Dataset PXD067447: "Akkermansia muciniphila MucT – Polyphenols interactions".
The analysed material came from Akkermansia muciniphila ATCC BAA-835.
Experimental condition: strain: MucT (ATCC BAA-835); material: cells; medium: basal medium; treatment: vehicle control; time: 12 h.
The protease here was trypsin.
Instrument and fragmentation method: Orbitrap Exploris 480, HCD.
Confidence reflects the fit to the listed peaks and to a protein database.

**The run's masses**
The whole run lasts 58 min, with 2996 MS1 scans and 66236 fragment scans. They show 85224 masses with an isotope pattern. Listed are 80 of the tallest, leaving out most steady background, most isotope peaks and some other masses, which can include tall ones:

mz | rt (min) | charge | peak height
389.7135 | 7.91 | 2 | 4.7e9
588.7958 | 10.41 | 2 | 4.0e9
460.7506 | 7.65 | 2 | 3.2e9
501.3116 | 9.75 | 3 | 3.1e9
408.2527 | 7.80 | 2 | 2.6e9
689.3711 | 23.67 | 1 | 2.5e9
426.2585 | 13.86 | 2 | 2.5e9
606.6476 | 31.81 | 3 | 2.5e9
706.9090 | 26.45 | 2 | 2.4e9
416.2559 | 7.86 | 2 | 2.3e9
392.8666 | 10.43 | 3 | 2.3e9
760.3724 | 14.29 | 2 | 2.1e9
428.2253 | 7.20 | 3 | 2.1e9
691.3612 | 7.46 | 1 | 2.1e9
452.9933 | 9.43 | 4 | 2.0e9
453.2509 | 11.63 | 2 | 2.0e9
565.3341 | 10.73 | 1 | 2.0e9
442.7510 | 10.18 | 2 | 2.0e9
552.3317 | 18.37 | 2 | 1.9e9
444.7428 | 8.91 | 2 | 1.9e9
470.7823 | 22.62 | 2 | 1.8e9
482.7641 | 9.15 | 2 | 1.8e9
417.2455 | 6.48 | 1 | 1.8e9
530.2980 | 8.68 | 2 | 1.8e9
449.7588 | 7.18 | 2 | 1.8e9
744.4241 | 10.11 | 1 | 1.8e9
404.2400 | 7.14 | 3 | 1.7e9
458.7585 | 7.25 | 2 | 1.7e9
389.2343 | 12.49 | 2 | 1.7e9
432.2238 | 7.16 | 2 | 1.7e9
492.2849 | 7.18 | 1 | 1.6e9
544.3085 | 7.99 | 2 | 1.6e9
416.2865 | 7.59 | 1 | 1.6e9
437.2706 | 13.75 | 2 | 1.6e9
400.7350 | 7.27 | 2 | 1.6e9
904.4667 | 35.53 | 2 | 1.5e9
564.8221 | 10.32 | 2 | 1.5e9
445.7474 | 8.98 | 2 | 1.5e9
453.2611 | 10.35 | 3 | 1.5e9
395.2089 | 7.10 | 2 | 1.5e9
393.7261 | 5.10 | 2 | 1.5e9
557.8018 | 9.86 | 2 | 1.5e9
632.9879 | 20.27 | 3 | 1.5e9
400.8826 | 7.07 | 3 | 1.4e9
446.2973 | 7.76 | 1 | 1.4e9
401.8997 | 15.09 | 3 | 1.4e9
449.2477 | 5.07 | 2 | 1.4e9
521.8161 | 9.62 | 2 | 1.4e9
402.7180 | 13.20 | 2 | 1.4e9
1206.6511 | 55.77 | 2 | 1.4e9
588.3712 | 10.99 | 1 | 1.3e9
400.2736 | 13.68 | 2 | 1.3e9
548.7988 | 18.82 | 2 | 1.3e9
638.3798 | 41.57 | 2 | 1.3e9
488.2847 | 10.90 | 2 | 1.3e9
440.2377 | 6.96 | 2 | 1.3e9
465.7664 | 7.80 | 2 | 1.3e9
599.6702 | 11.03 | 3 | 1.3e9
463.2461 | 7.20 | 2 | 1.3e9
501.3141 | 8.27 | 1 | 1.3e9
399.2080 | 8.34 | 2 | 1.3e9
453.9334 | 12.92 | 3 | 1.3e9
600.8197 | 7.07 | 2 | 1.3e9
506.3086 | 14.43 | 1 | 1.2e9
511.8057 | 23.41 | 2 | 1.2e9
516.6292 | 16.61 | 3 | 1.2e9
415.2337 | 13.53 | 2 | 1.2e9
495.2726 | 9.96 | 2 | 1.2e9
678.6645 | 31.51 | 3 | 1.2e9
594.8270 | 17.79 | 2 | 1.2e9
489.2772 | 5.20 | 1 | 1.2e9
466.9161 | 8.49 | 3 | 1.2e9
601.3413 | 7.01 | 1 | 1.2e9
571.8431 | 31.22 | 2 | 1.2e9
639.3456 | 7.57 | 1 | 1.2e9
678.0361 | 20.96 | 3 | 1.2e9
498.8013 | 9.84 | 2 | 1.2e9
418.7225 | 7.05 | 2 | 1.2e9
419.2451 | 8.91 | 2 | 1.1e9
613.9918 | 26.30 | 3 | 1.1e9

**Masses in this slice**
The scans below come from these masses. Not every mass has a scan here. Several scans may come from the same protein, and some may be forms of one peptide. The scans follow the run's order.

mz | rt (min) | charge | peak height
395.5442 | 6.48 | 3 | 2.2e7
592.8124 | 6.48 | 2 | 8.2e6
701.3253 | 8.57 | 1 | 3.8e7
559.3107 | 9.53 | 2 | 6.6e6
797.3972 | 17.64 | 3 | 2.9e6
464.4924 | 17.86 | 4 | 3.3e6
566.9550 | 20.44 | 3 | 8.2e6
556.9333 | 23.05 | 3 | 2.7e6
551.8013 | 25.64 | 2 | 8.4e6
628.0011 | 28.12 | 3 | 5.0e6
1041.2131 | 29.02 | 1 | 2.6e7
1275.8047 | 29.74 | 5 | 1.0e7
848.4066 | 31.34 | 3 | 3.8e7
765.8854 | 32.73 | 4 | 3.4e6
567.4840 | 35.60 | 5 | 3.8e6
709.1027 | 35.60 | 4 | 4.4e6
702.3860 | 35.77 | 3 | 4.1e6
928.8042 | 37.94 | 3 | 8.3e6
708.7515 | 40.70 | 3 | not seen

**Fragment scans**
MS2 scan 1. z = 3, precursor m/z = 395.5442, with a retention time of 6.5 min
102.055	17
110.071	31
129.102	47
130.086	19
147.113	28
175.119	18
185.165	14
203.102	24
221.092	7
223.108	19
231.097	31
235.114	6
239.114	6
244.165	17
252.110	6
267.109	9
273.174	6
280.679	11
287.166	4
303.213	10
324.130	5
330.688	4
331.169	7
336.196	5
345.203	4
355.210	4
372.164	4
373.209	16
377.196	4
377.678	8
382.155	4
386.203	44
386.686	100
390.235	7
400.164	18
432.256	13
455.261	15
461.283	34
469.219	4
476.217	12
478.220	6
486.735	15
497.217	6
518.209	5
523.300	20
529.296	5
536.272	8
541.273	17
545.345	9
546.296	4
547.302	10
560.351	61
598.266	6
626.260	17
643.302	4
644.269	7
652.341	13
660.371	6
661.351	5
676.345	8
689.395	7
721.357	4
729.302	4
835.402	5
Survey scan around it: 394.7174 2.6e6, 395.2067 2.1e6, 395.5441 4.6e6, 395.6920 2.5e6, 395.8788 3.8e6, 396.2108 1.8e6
Fragment matches:
  147.113 y1 +K
  244.165 y2 +P
  455.261 y4 +PN
  721.357 y6 +HE
  835.402 y7 +N
  486.735 y8^2 +H
  536.272 y9^2 +V
  129.102 y1-18
  130.086 y1-17
  478.220 y8-17^2
  185.165 a2
  102.055 Imm-E
  110.071 Imm-H
Peptide: LVHNHEPNPK
ID confidence: firm, 99%
Protein: 2-C-methyl-D-erythritol 4-phosphate cytidylyltransferase (Amuc_0068, B2ULC4)

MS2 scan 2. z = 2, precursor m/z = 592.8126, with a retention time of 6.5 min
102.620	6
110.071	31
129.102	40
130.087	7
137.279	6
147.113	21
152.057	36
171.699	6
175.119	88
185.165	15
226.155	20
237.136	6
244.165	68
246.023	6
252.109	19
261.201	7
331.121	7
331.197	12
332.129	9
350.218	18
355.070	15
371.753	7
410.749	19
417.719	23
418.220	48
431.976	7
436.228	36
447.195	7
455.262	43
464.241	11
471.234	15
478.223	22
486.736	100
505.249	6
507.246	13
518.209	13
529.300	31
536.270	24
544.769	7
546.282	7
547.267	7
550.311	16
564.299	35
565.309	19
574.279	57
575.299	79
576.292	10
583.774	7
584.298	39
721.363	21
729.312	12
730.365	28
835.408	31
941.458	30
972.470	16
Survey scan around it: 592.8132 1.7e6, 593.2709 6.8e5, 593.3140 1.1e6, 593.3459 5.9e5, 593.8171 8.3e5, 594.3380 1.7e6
Same neutral mass as scan 1, at another charge and at about the same time. The peaks in common include that scan's y1, y2, y4, y6, y7, y8^2 and y9^2.
Fragment matches:
  147.113 y1 +K
  244.165 y2 +P
  455.262 y4 +PN
  584.298 y5 +E
  721.363 y6 +H
  835.408 y7 +N
  972.470 y8 +H
  486.736 y8^2
  536.270 y9^2 +V
  350.218 b3 +LVH
  730.365 b6 +NHE
  941.458 b8 +PN
  471.234 b8^2
  129.102 y1-18
  130.087 y1-17
  226.155 y2-18
  478.223 y8-17^2
  185.165 a2
  237.136 internal VH
  252.109 internal HN
  518.209 internal HNHE
  110.071 Imm-H
Peptide: LVHNHEPNPK
ID confidence: firm, 99%
Protein: 2-C-methyl-D-erythritol 4-phosphate cytidylyltransferase (Amuc_0068, B2ULC4)

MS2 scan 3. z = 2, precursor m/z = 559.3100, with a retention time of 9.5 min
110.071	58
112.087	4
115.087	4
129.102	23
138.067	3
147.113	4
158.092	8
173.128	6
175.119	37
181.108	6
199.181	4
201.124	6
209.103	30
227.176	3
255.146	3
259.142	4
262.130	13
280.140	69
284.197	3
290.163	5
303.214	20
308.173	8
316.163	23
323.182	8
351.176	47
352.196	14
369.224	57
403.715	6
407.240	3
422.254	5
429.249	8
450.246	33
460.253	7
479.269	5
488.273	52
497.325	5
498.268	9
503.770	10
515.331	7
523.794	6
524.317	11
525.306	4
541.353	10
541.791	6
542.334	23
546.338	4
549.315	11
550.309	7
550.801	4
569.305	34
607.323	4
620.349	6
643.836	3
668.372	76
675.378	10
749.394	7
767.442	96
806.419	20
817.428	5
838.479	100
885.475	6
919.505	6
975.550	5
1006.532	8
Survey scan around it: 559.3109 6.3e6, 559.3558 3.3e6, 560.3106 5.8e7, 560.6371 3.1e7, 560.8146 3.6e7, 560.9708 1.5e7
Fragment matches:
  175.119 y1 +R
  369.224 y3 +PP
  498.268 y4 +E
  569.305 y5 +A
  668.372 y6 +V
  767.442 y7 +V
  838.479 y8 +A
  488.273 y9^2 +H
  523.794 y10^2 +A
  280.140 b3 +AAH
  351.176 b4 +A
  450.246 b5 +V
  549.315 b6 +V
  620.349 b7 +A
  749.394 b8 +E
  158.092 y1-17
  255.146 y2-17
  352.196 y3-17
  479.269 y9-18^2
  262.130 b3-18
  115.087 a2
  323.182 a4
  422.254 a5
  550.309 precursor-18^2
  550.801 precursor-17^2
  181.108 internal AH-28
  209.103 internal AH
  308.173 internal HAV
  407.240 internal HAVV
  110.071 Imm-H
  112.087 Imm-R-17
Peptide: AAHAVVAEPPR
ID confidence: firm, 99%
Protein: Ribosomal RNA small subunit methyltransferase E (Amuc_1461, B2UL10)

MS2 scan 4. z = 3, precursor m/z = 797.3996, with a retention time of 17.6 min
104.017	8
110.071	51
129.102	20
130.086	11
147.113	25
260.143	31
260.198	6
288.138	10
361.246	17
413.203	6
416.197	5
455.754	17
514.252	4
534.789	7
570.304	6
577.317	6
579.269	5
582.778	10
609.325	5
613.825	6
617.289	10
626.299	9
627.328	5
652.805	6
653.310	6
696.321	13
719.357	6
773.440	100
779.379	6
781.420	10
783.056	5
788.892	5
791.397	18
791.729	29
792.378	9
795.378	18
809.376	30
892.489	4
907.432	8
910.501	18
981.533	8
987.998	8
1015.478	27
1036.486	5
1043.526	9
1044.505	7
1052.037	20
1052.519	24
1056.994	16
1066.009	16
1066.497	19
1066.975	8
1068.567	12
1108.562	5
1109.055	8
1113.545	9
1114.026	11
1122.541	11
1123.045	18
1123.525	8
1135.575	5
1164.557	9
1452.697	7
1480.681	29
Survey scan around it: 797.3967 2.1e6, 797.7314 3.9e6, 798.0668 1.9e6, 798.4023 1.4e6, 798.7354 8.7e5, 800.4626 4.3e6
Fragment matches:
  147.113 y1 +K
  260.198 y2 +L
  361.246 y3 +T
  577.317 y5 +TD
  773.440 y7 +PV
  910.501 y8 +H
  455.754 y8^2
  981.533 y9 +A
  1068.567 y10 +S
  534.789 y10^2
  570.304 y11^2 +A
  613.825 y12^2 +S
  987.998 y19^2
  1052.037 y20^2 +Q
  1108.562 y21^2 +I
  288.138 b2 +C[+71.0371]I
  416.197 b3 +Q
  1036.486 b8
  1164.557 b10 +GA
  582.778 b10^2
  626.299 b11^2 +S
  1480.681 b14 +ASA
  809.376 b15^2 +H
  907.432 b17^2 +PV
  1015.478 b19^2 +TD
  1066.009 b20^2 +T
  1122.541 b21^2 +L
  129.102 y1-18
  130.086 y1-17
  892.489 y8-18
  1043.526 y20-17^2
  617.289 b11-18^2
  652.805 b12-18^2
  653.310 b12-17^2
  696.321 b13-18^2
  1056.994 b20-18^2
  1113.545 b21-18^2
  1114.026 b21-17^2
  260.143 a2
  1452.697 a14
  791.397 precursor-18^3
  791.729 precursor-17^3
  413.203 internal PVTD
  514.252 internal PVTDT
  110.071 Imm-H
  1109.055 y21^2+i
  1123.045 b21^2+i
Peptide: C[+71.0371]IQTAREYGASASAHPVTDTLK
ID confidence: good, 90%
Protein: 2-C-methyl-D-erythritol 4-phosphate cytidylyltransferase (Amuc_0068, B2ULC4)

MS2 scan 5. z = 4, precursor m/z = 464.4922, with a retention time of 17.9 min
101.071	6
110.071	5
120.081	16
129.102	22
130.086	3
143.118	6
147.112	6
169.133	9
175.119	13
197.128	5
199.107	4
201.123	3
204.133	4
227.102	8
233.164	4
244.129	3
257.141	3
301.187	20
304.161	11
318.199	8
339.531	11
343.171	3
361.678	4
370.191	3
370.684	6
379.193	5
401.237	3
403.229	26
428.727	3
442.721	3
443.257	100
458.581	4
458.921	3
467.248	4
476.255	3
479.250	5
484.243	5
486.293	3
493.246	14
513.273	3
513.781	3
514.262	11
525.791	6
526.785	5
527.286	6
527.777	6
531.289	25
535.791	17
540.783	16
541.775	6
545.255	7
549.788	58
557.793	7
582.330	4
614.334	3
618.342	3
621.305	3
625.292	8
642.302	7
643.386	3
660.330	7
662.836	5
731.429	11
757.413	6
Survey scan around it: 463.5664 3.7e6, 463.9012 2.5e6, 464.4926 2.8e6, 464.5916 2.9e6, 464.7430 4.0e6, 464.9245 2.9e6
Fragment matches:
  175.119 y1 +R
  304.161 y2 +E
  403.229 y3 +V
  531.289 y4 +Q
  660.330 y5 +E
  379.193 y6^2 +P
  343.171 b3 +RAD
  442.721 b7^2
  493.246 b8^2 +T
  549.788 b9^2 +L
  662.836 b11^2 +PE
  513.273 y4-18
  514.262 y4-17
  257.141 y4-18^2
  370.191 y6-18^2
  370.684 y6-17^2
  484.243 b8-18^2
  540.783 b9-18^2
  101.071 Imm-Q
  110.071 Imm-H
  120.081 Imm-F
Peptide: RADKEHFTLPEQVER
ID confidence: firm, 99%
Protein: 2-C-methyl-D-erythritol 4-phosphate cytidylyltransferase (Amuc_0068, B2ULC4)

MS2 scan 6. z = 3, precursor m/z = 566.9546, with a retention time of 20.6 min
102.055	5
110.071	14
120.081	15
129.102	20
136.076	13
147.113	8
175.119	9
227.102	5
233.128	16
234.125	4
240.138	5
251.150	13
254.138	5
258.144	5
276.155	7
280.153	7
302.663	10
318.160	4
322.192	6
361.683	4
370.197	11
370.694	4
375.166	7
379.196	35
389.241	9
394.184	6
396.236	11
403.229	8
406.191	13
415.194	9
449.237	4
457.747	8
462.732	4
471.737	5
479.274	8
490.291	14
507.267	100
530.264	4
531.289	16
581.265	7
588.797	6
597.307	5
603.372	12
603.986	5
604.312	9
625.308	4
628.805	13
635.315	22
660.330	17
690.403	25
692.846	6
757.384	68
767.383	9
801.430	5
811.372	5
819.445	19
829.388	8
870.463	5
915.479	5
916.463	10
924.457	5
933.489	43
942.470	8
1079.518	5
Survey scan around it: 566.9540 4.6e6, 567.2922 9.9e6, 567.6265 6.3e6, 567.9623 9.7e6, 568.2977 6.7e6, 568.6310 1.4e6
Against scan 5, the neutral mass is about 156.10 Da lighter. Recurring here: that scan's y1, y3, y4, y5 and y6^2. Shifted by that mass, divided by the ion's charge: that scan's b8^2 to 415.194 (b7^2 here), b9^2 to 471.737 (b8^2 here).
Fragment matches:
  175.119 y1 +R
  403.229 y3 +VE
  531.289 y4 +Q
  660.330 y5 +E
  757.384 y6 +P
  379.196 y6^2
  870.463 y7 +L
  692.846 y11^2
  581.265 b5
  829.388 b7 +FT
  415.194 b7^2
  942.470 b8 +L
  471.737 b8^2
  811.372 b7-18
  406.191 b7-18^2
  924.457 b8-18
  462.732 b8-18^2
  102.055 Imm-E
  110.071 Imm-H
  120.081 Imm-F
Peptide: ADKEHFTLPEQVER
ID confidence: firm, 99%
Protein: 2-C-methyl-D-erythritol 4-phosphate cytidylyltransferase (Amuc_0068, B2ULC4)

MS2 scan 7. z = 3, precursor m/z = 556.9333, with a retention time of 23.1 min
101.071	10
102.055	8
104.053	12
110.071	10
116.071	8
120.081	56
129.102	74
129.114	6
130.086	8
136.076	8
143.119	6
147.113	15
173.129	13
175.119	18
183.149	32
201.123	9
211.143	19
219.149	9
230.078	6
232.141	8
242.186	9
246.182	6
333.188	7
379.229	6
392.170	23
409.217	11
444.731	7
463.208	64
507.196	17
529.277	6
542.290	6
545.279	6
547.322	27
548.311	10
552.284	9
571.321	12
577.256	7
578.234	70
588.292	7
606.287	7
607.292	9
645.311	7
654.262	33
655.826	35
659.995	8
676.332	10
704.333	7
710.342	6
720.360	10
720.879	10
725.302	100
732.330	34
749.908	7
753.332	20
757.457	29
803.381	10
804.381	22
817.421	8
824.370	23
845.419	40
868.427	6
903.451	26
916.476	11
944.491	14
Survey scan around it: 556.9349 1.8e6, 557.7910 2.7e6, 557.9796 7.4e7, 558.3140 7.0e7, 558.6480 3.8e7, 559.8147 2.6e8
Fragment matches:
  175.119 y1 +R
  232.141 y2 +G
  463.208 y4 +GC[+71.0371]
  578.234 y5 +D
  725.302 y6 +F
  824.370 y7 +V
  242.186 b2 +LK
  542.290 b5 +QGD
  732.330 b7 +SC
  845.419 b8 +I
  944.491 b9 +V
  817.421 a8
  101.071 Imm-Q
  120.081 Imm-F
  129.114 Imm-R
Peptide: LKQGDSCIVFDGC[+71.0371]GR
ID confidence: fair, 70%
Protein: Ribosomal RNA small subunit methyltransferase E (Amuc_1461, B2UL10), if the peptide is right

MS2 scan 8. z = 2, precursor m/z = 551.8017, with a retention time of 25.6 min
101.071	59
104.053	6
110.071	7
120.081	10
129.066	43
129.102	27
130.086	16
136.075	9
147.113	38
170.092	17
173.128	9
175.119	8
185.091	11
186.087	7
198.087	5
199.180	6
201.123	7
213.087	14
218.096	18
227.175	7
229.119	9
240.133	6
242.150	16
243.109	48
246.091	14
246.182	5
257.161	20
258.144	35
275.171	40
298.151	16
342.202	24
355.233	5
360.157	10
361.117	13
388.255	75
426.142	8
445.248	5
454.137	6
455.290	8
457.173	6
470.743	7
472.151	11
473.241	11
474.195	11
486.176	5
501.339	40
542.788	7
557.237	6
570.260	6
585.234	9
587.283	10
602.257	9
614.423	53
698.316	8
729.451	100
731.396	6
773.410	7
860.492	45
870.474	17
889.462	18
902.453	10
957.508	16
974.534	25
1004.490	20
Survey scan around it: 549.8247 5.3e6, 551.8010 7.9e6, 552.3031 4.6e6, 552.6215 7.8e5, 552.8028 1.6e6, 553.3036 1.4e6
Fragment matches:
  147.113 y1 +K
  275.171 y2 +Q
  388.255 y3 +I
  501.339 y4 +I
  614.423 y5 +L
  729.451 y6 +D
  860.492 y7 +M
  974.534 y8 +N
  129.066 b2 +GA
  243.109 b3 +N
  602.257 b6 +MDL
  129.102 y1-18
  130.086 y1-17
  257.161 y2-18
  258.144 y2-17
  957.508 y8-17
  472.151 b5-17
  585.234 b6-17
  698.316 b7-17
  101.071 a2
  186.087 internal AN
  199.180 internal LI-28
  201.123 internal DL-28
  218.096 internal NM-28
  227.175 internal LI
  229.119 internal DL
  242.150 internal IQ
  246.091 internal NM
  342.202 internal DLI
  355.233 internal IIQ
  360.157 internal MDL
  361.117 internal NMD
  473.241 internal MDLI
  104.053 Imm-M
Peptide: GANMDLIIQK
ID confidence: firm, 99%
Protein: Ribosomal RNA small subunit methyltransferase E (Amuc_1461, B2UL10)

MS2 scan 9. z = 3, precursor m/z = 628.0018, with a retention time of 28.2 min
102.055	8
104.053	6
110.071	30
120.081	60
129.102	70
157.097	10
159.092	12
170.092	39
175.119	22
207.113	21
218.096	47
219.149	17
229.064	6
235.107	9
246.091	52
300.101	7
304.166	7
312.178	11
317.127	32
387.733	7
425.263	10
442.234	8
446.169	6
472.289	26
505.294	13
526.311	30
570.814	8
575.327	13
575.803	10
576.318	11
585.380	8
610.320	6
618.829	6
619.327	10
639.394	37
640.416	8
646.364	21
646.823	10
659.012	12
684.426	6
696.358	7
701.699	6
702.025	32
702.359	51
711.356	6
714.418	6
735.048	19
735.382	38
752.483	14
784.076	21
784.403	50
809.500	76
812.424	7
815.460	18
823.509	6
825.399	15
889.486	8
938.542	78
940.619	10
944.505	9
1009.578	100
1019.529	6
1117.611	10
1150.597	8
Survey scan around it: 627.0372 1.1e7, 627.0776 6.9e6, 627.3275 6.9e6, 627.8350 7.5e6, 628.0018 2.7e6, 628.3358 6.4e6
Fragment matches:
  175.119 y1 +R
  472.289 y4 +PVT
  585.380 y5 +I
  714.418 y6 +E
  815.460 y7 +T
  944.505 y8 +E
  711.356 b7
  825.399 b8 +N
  102.055 Imm-E
  110.071 Imm-H
  120.081 Imm-F
Peptide: FHAINGANLETEIPVTR
ID confidence: firm, 99%
Protein: 2-C-methyl-D-erythritol 4-phosphate cytidylyltransferase (Amuc_0068, B2ULC4)
Probable co-eluting peptide: NMAEGLLTLHR (2+, m/z 627.84): b2 246.091, y2 312.178, b3 317.127, y3 425.263, b4 446.169, y4 526.311, y5 639.394, y6 752.483, y7 809.500, y8 938.542, y9 1009.578

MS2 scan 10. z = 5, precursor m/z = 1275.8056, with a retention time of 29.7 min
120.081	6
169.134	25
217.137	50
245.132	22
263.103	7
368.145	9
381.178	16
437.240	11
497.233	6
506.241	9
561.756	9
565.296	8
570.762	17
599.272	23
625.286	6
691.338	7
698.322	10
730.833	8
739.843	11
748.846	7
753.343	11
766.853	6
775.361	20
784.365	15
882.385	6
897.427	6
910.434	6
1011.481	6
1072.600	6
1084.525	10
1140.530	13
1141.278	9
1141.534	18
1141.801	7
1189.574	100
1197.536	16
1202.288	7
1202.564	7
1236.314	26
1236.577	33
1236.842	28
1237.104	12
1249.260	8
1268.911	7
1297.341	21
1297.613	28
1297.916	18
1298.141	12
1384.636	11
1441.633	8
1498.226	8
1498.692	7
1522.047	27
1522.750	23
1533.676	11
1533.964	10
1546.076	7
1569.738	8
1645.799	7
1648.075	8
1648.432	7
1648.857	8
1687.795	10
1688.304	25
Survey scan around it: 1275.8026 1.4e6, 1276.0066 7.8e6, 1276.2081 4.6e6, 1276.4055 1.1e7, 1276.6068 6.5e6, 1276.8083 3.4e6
Fragment matches: -
Peptide: none found

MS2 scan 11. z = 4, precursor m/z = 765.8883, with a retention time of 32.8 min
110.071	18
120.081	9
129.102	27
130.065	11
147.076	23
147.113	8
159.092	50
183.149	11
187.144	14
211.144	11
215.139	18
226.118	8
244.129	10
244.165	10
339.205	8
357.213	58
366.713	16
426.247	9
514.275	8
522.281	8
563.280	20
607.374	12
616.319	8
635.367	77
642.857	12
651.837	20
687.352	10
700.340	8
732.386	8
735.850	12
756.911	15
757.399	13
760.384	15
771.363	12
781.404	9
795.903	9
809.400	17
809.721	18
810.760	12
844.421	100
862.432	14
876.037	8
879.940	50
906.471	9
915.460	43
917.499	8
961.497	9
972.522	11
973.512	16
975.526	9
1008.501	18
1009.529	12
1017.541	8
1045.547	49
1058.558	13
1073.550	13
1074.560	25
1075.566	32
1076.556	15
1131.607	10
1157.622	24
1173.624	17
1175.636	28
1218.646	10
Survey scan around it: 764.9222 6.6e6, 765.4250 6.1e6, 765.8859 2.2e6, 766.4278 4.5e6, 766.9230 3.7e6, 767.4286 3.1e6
Fragment matches:
  147.113 y1 +K
  426.247 y4 +HAA
  760.384 y13^2
  795.903 y14^2 +A
  844.421 y15^2 +P
  563.280 y15^3
  879.940 y16^2 +A
  915.460 y17^2 +A
  1008.501 y18^2 +W
  809.400 y22^3
  522.281 b4
  635.367 b5 +L
  366.713 b6^2 +P
  1045.547 b9 +PSE
  616.319 b10^2 +W
  651.837 b11^2 +A
  687.352 b12^2 +A
  809.721 b21^3
  129.102 y1-18
  514.275 b9-18^2
  607.374 a5
  183.149 internal LP-28
  211.144 internal LP
  110.071 Imm-H
  120.081 Imm-F
  159.092 Imm-W
Peptide: ARFFLPPSEWAAPAWELRGDEAHHAAK
ID confidence: good, 90%
Protein: Ribosomal RNA small subunit methyltransferase E (Amuc_1461, B2UL10)

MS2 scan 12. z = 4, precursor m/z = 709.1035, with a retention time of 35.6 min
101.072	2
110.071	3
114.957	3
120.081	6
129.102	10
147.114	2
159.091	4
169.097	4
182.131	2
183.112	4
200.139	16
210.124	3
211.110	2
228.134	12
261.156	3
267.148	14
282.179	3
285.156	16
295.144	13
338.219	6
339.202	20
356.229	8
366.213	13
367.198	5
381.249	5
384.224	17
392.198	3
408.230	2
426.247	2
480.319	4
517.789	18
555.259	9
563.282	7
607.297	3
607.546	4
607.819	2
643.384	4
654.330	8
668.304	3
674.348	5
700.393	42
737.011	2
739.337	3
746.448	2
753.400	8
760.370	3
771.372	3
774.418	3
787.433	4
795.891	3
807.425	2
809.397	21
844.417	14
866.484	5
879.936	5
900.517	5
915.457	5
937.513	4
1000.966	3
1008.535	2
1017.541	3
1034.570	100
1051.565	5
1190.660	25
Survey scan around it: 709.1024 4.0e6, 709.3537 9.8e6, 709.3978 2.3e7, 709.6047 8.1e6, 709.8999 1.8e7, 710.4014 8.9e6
Relative to scan 11, this peptide measures about 227.14 Da lighter. Shared peaks include that scan's y4, y13^2, y14^2, y15^2, y15^3, y16^2, y17^2 and y22^3. Shifted by that mass: that scan's b4 to 295.144 (b2 here), b5 to 408.230 (b3 here).
Fragment matches:
  147.114 y1 +K
  426.247 y4 +HAA
  760.370 y13^2
  795.891 y14^2 +A
  844.417 y15^2 +P
  563.282 y15^3
  879.936 y16^2 +A
  915.457 y17^2 +A
  809.397 y22^3
  607.297 y22^4
  295.144 b2 +FF
  408.230 b3 +L
  129.102 y1-18
  200.139 y2-18
  267.148 a2
  110.071 Imm-H
  120.081 Imm-F
  159.091 Imm-W
  607.546 y22^4+i
Peptide: FFLPPSEWAAPAWELRGDEAHHAAK
ID confidence: good, 90%
Protein: Ribosomal RNA small subunit methyltransferase E (Amuc_1461, B2UL10)
Probable co-eluting peptide: QVGVPAIVVYMNK (2+, m/z 709.40): b2 228.134, y2 261.156, b3 285.156, b4 384.224, y3 392.198, y4 555.259, y5 654.330, y6 753.400, y7 866.484, y8 937.513, y9 1034.570, y11 1190.660

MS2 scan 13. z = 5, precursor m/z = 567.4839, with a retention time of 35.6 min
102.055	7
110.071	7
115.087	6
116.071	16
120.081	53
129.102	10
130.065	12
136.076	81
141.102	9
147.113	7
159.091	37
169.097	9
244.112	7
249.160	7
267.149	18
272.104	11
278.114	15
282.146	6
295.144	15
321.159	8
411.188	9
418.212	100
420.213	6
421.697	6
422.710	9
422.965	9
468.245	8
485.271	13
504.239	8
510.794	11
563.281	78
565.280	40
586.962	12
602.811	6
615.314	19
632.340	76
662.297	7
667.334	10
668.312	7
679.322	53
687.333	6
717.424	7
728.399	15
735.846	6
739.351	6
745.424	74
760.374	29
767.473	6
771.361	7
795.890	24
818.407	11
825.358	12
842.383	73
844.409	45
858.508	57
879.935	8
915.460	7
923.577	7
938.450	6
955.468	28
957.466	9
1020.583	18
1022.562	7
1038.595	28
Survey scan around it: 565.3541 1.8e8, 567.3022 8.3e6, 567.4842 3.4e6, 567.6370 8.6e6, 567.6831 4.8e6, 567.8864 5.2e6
The same neutral mass as scan 12, in a different charge state and at about the same time. The peaks in common include scan 12's b2, y1, y13^2, y14^2, y15^3, y16^2 and y17^2.
Fragment matches:
  147.113 y1 +K
  602.811 y11^2
  667.334 y12^2 +E
  760.374 y13^2 +W
  795.890 y14^2 +A
  563.281 y15^3 +P
  879.935 y16^2 +A
  586.962 y16^3
  915.460 y17^2 +A
  295.144 b2 +FF
  818.407 b7
  129.102 y1-18
  267.149 a2
  282.146 internal PPS
  411.188 internal PPSE
  102.055 Imm-E
  110.071 Imm-H
  120.081 Imm-F
  159.091 Imm-W
Peptide: FFLPPSEWAAPAWELRGDEAHHAAK
ID confidence: good, 90%
Protein: Ribosomal RNA small subunit methyltransferase E (Amuc_1461, B2UL10)

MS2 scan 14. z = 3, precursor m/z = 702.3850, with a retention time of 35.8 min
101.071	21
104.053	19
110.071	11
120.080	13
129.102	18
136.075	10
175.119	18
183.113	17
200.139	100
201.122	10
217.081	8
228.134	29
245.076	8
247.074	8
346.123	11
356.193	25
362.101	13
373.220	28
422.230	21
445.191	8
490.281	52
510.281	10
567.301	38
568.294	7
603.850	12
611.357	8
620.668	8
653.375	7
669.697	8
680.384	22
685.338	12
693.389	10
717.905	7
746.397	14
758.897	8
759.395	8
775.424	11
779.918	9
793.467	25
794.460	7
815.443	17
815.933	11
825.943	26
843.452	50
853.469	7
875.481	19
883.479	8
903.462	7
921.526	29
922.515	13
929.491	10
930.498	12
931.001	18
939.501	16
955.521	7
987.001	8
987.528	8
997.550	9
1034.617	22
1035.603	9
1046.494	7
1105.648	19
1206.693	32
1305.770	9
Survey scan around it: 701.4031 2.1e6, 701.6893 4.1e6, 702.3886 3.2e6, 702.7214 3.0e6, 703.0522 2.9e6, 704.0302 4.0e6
Fragment matches:
  175.119 y1 +R
  373.220 y3 +PT
  510.281 y4 +H
  567.301 y5 +G
  680.384 y6 +I
  793.467 y7 +L
  921.526 y8 +Q
  1034.617 y9 +L
  1105.648 y10 +A
  1206.693 y11 +T
  603.850 y11^2
  1305.770 y12 +V
  717.905 y13^2 +E
  775.424 y14^2 +D
  825.943 y15^2 +T
  875.481 y16^2 +V
  939.501 y17^2 +Q
  228.134 b2 +NI
  356.193 b3 +Q
  930.498 y17-18^2
  931.001 y17-17^2
  987.528 y18-17^2
  200.139 a2
  183.113 internal VT-18
  201.122 internal VT
  217.081 internal TD
  245.076 internal DE
  346.123 internal TDE
  445.191 internal VTDE
  101.071 Imm-Q
  110.071 Imm-H
Peptide: NIQVTDEVTALQLIGHPTR
ID confidence: firm, 99%
Protein: 2-C-methyl-D-erythritol 4-phosphate cytidylyltransferase (Amuc_0068, B2ULC4)

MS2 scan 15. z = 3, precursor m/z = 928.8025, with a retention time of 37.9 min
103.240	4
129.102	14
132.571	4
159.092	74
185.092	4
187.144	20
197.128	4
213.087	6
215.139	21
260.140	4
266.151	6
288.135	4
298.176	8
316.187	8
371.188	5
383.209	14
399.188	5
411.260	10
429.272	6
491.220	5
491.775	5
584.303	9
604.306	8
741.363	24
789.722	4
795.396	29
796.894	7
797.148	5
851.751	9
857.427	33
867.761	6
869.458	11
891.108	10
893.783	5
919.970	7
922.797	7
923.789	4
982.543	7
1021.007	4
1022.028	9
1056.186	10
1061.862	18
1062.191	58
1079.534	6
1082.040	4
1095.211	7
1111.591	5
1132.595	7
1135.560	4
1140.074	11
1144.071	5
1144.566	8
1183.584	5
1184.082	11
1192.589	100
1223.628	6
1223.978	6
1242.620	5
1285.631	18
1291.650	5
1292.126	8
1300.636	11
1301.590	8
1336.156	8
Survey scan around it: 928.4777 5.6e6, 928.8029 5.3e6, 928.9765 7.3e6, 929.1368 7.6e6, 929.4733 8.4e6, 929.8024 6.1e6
Fragment matches:
  491.220 y4
  604.306 y5 +L
  741.363 y6 +H
  371.188 y6^2
  869.458 y7 +K
  982.543 y8 +L
  491.775 y8^2
  1111.591 y9 +E
  1242.620 y10 +M
  1022.028 y17^2
  1079.534 y18^2 +D
  1144.071 y19^2 +E
  1192.589 y20^2 +P
  795.396 y20^3
  1285.631 y21^2 +W
  857.427 y21^3
  1336.156 y22^2 +T
  891.108 y22^3
  215.139 b2 +IT
  1135.560 y19-17^2
  1183.584 y20-18^2
  1184.082 y20-17^2
  197.128 b2-18
  383.209 b3-18
  1082.040 b18-18^2
  187.144 a2
  922.797 precursor-18^3
  260.140 internal TW-28
  288.135 internal TW
  159.092 Imm-W
  1144.566 y19^2+i
Peptide: ITWPEDISRAEMLMELKHLRNDS
ID confidence: firm, 99%
Protein: 2-C-methyl-D-erythritol 4-phosphate cytidylyltransferase (Amuc_0068, B2ULC4)

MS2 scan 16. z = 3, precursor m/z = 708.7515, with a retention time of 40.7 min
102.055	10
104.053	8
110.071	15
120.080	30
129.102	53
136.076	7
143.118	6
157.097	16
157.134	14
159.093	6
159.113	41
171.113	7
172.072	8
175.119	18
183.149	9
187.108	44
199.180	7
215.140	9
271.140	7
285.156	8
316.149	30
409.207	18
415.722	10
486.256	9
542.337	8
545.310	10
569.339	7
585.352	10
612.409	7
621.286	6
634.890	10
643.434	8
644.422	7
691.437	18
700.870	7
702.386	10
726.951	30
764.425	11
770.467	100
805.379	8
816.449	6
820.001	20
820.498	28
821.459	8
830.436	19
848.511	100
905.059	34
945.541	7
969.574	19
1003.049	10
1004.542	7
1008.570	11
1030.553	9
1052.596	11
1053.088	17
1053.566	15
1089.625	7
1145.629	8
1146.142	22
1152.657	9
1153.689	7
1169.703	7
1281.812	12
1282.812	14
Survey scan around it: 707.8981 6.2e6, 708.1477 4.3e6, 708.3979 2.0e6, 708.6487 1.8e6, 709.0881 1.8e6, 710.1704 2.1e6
Fragment matches:
  175.119 y1 +R
  644.422 y5
  1169.703 y10
  585.352 y10^2
  634.890 y11^2 +V
  691.437 y12^2 +I
  726.951 y13^2 +A
  770.467 y14^2 +S
  820.001 y15^2 +V
  848.511 y16^2 +G
  905.059 y17^2 +L
  969.574 y18^2 +E
  187.108 b2 +SV
  316.149 b3 +E
  486.256 b5 +LG
  1052.596 b11
  159.113 a2
  129.102 internal GV-28
  143.118 internal LG-28
  157.097 internal GV
  171.113 internal LG
  215.140 internal TI
  102.055 Imm-E
  820.498 y15^2+i
Peptide: SVELGVSAIVPLVTDRTIVR
ID confidence: firm, 99%
Protein: Ribosomal RNA small subunit methyltransferase E (Amuc_1461, B2UL10)

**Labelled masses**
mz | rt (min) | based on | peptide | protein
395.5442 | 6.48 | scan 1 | LVHNHEPNPK | 2-C-methyl-D-erythritol 4-phosphate cytidylyltransferase (B2ULC4)
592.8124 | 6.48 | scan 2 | LVHNHEPNPK | 2-C-methyl-D-erythritol 4-phosphate cytidylyltransferase (B2ULC4)
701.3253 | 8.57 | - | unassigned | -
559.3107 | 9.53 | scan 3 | AAHAVVAEPPR | Ribosomal RNA small subunit methyltransferase E (B2UL10)
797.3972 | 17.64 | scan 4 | C[+71.0371]IQTAREYGASASAHPVTDTLK | 2-C-methyl-D-erythritol 4-phosphate cytidylyltransferase (B2ULC4)
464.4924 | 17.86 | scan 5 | RADKEHFTLPEQVER | 2-C-methyl-D-erythritol 4-phosphate cytidylyltransferase (B2ULC4)
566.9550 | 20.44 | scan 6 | ADKEHFTLPEQVER | 2-C-methyl-D-erythritol 4-phosphate cytidylyltransferase (B2ULC4)
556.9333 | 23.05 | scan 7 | LKQGDSCIVFDGC[+71.0371]GR (uncertain) | Ribosomal RNA small subunit methyltransferase E (B2UL10), if the peptide is right
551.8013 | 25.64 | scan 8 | GANMDLIIQK | Ribosomal RNA small subunit methyltransferase E (B2UL10)
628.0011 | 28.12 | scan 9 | FHAINGANLETEIPVTR | 2-C-methyl-D-erythritol 4-phosphate cytidylyltransferase (B2ULC4)
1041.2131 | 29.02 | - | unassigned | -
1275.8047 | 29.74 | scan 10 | unassigned | -
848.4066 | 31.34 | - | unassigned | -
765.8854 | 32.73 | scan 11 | ARFFLPPSEWAAPAWELRGDEAHHAAK | Ribosomal RNA small subunit methyltransferase E (B2UL10)
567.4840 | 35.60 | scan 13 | FFLPPSEWAAPAWELRGDEAHHAAK | Ribosomal RNA small subunit methyltransferase E (B2UL10)
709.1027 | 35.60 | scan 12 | FFLPPSEWAAPAWELRGDEAHHAAK | Ribosomal RNA small subunit methyltransferase E (B2UL10)
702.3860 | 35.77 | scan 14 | NIQVTDEVTALQLIGHPTR | 2-C-methyl-D-erythritol 4-phosphate cytidylyltransferase (B2ULC4)
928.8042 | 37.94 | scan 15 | ITWPEDISRAEMLMELKHLRNDS | 2-C-methyl-D-erythritol 4-phosphate cytidylyltransferase (B2ULC4)
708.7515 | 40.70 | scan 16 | SVELGVSAIVPLVTDRTIVR | Ribosomal RNA small subunit methyltransferase E (B2UL10)

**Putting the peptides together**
- Scans 1, 2, 4, 5, 6, 9, 14 and 15: 7 peptides of 2-C-methyl-D-erythritol 4-phosphate cytidylyltransferase (Amuc_0068, B2ULC4). These scans cover residues 57-73, 116-152 and 180-231 of its 231 residues.
- Scans 3, 8, 11, 12, 13 and 16: 5 peptides of Ribosomal RNA small subunit methyltransferase E (Amuc_1461, B2UL10). These scans cover residues 2-28, 47-57 and 87-116 of its 245 residues. Scan 7 may belong here too.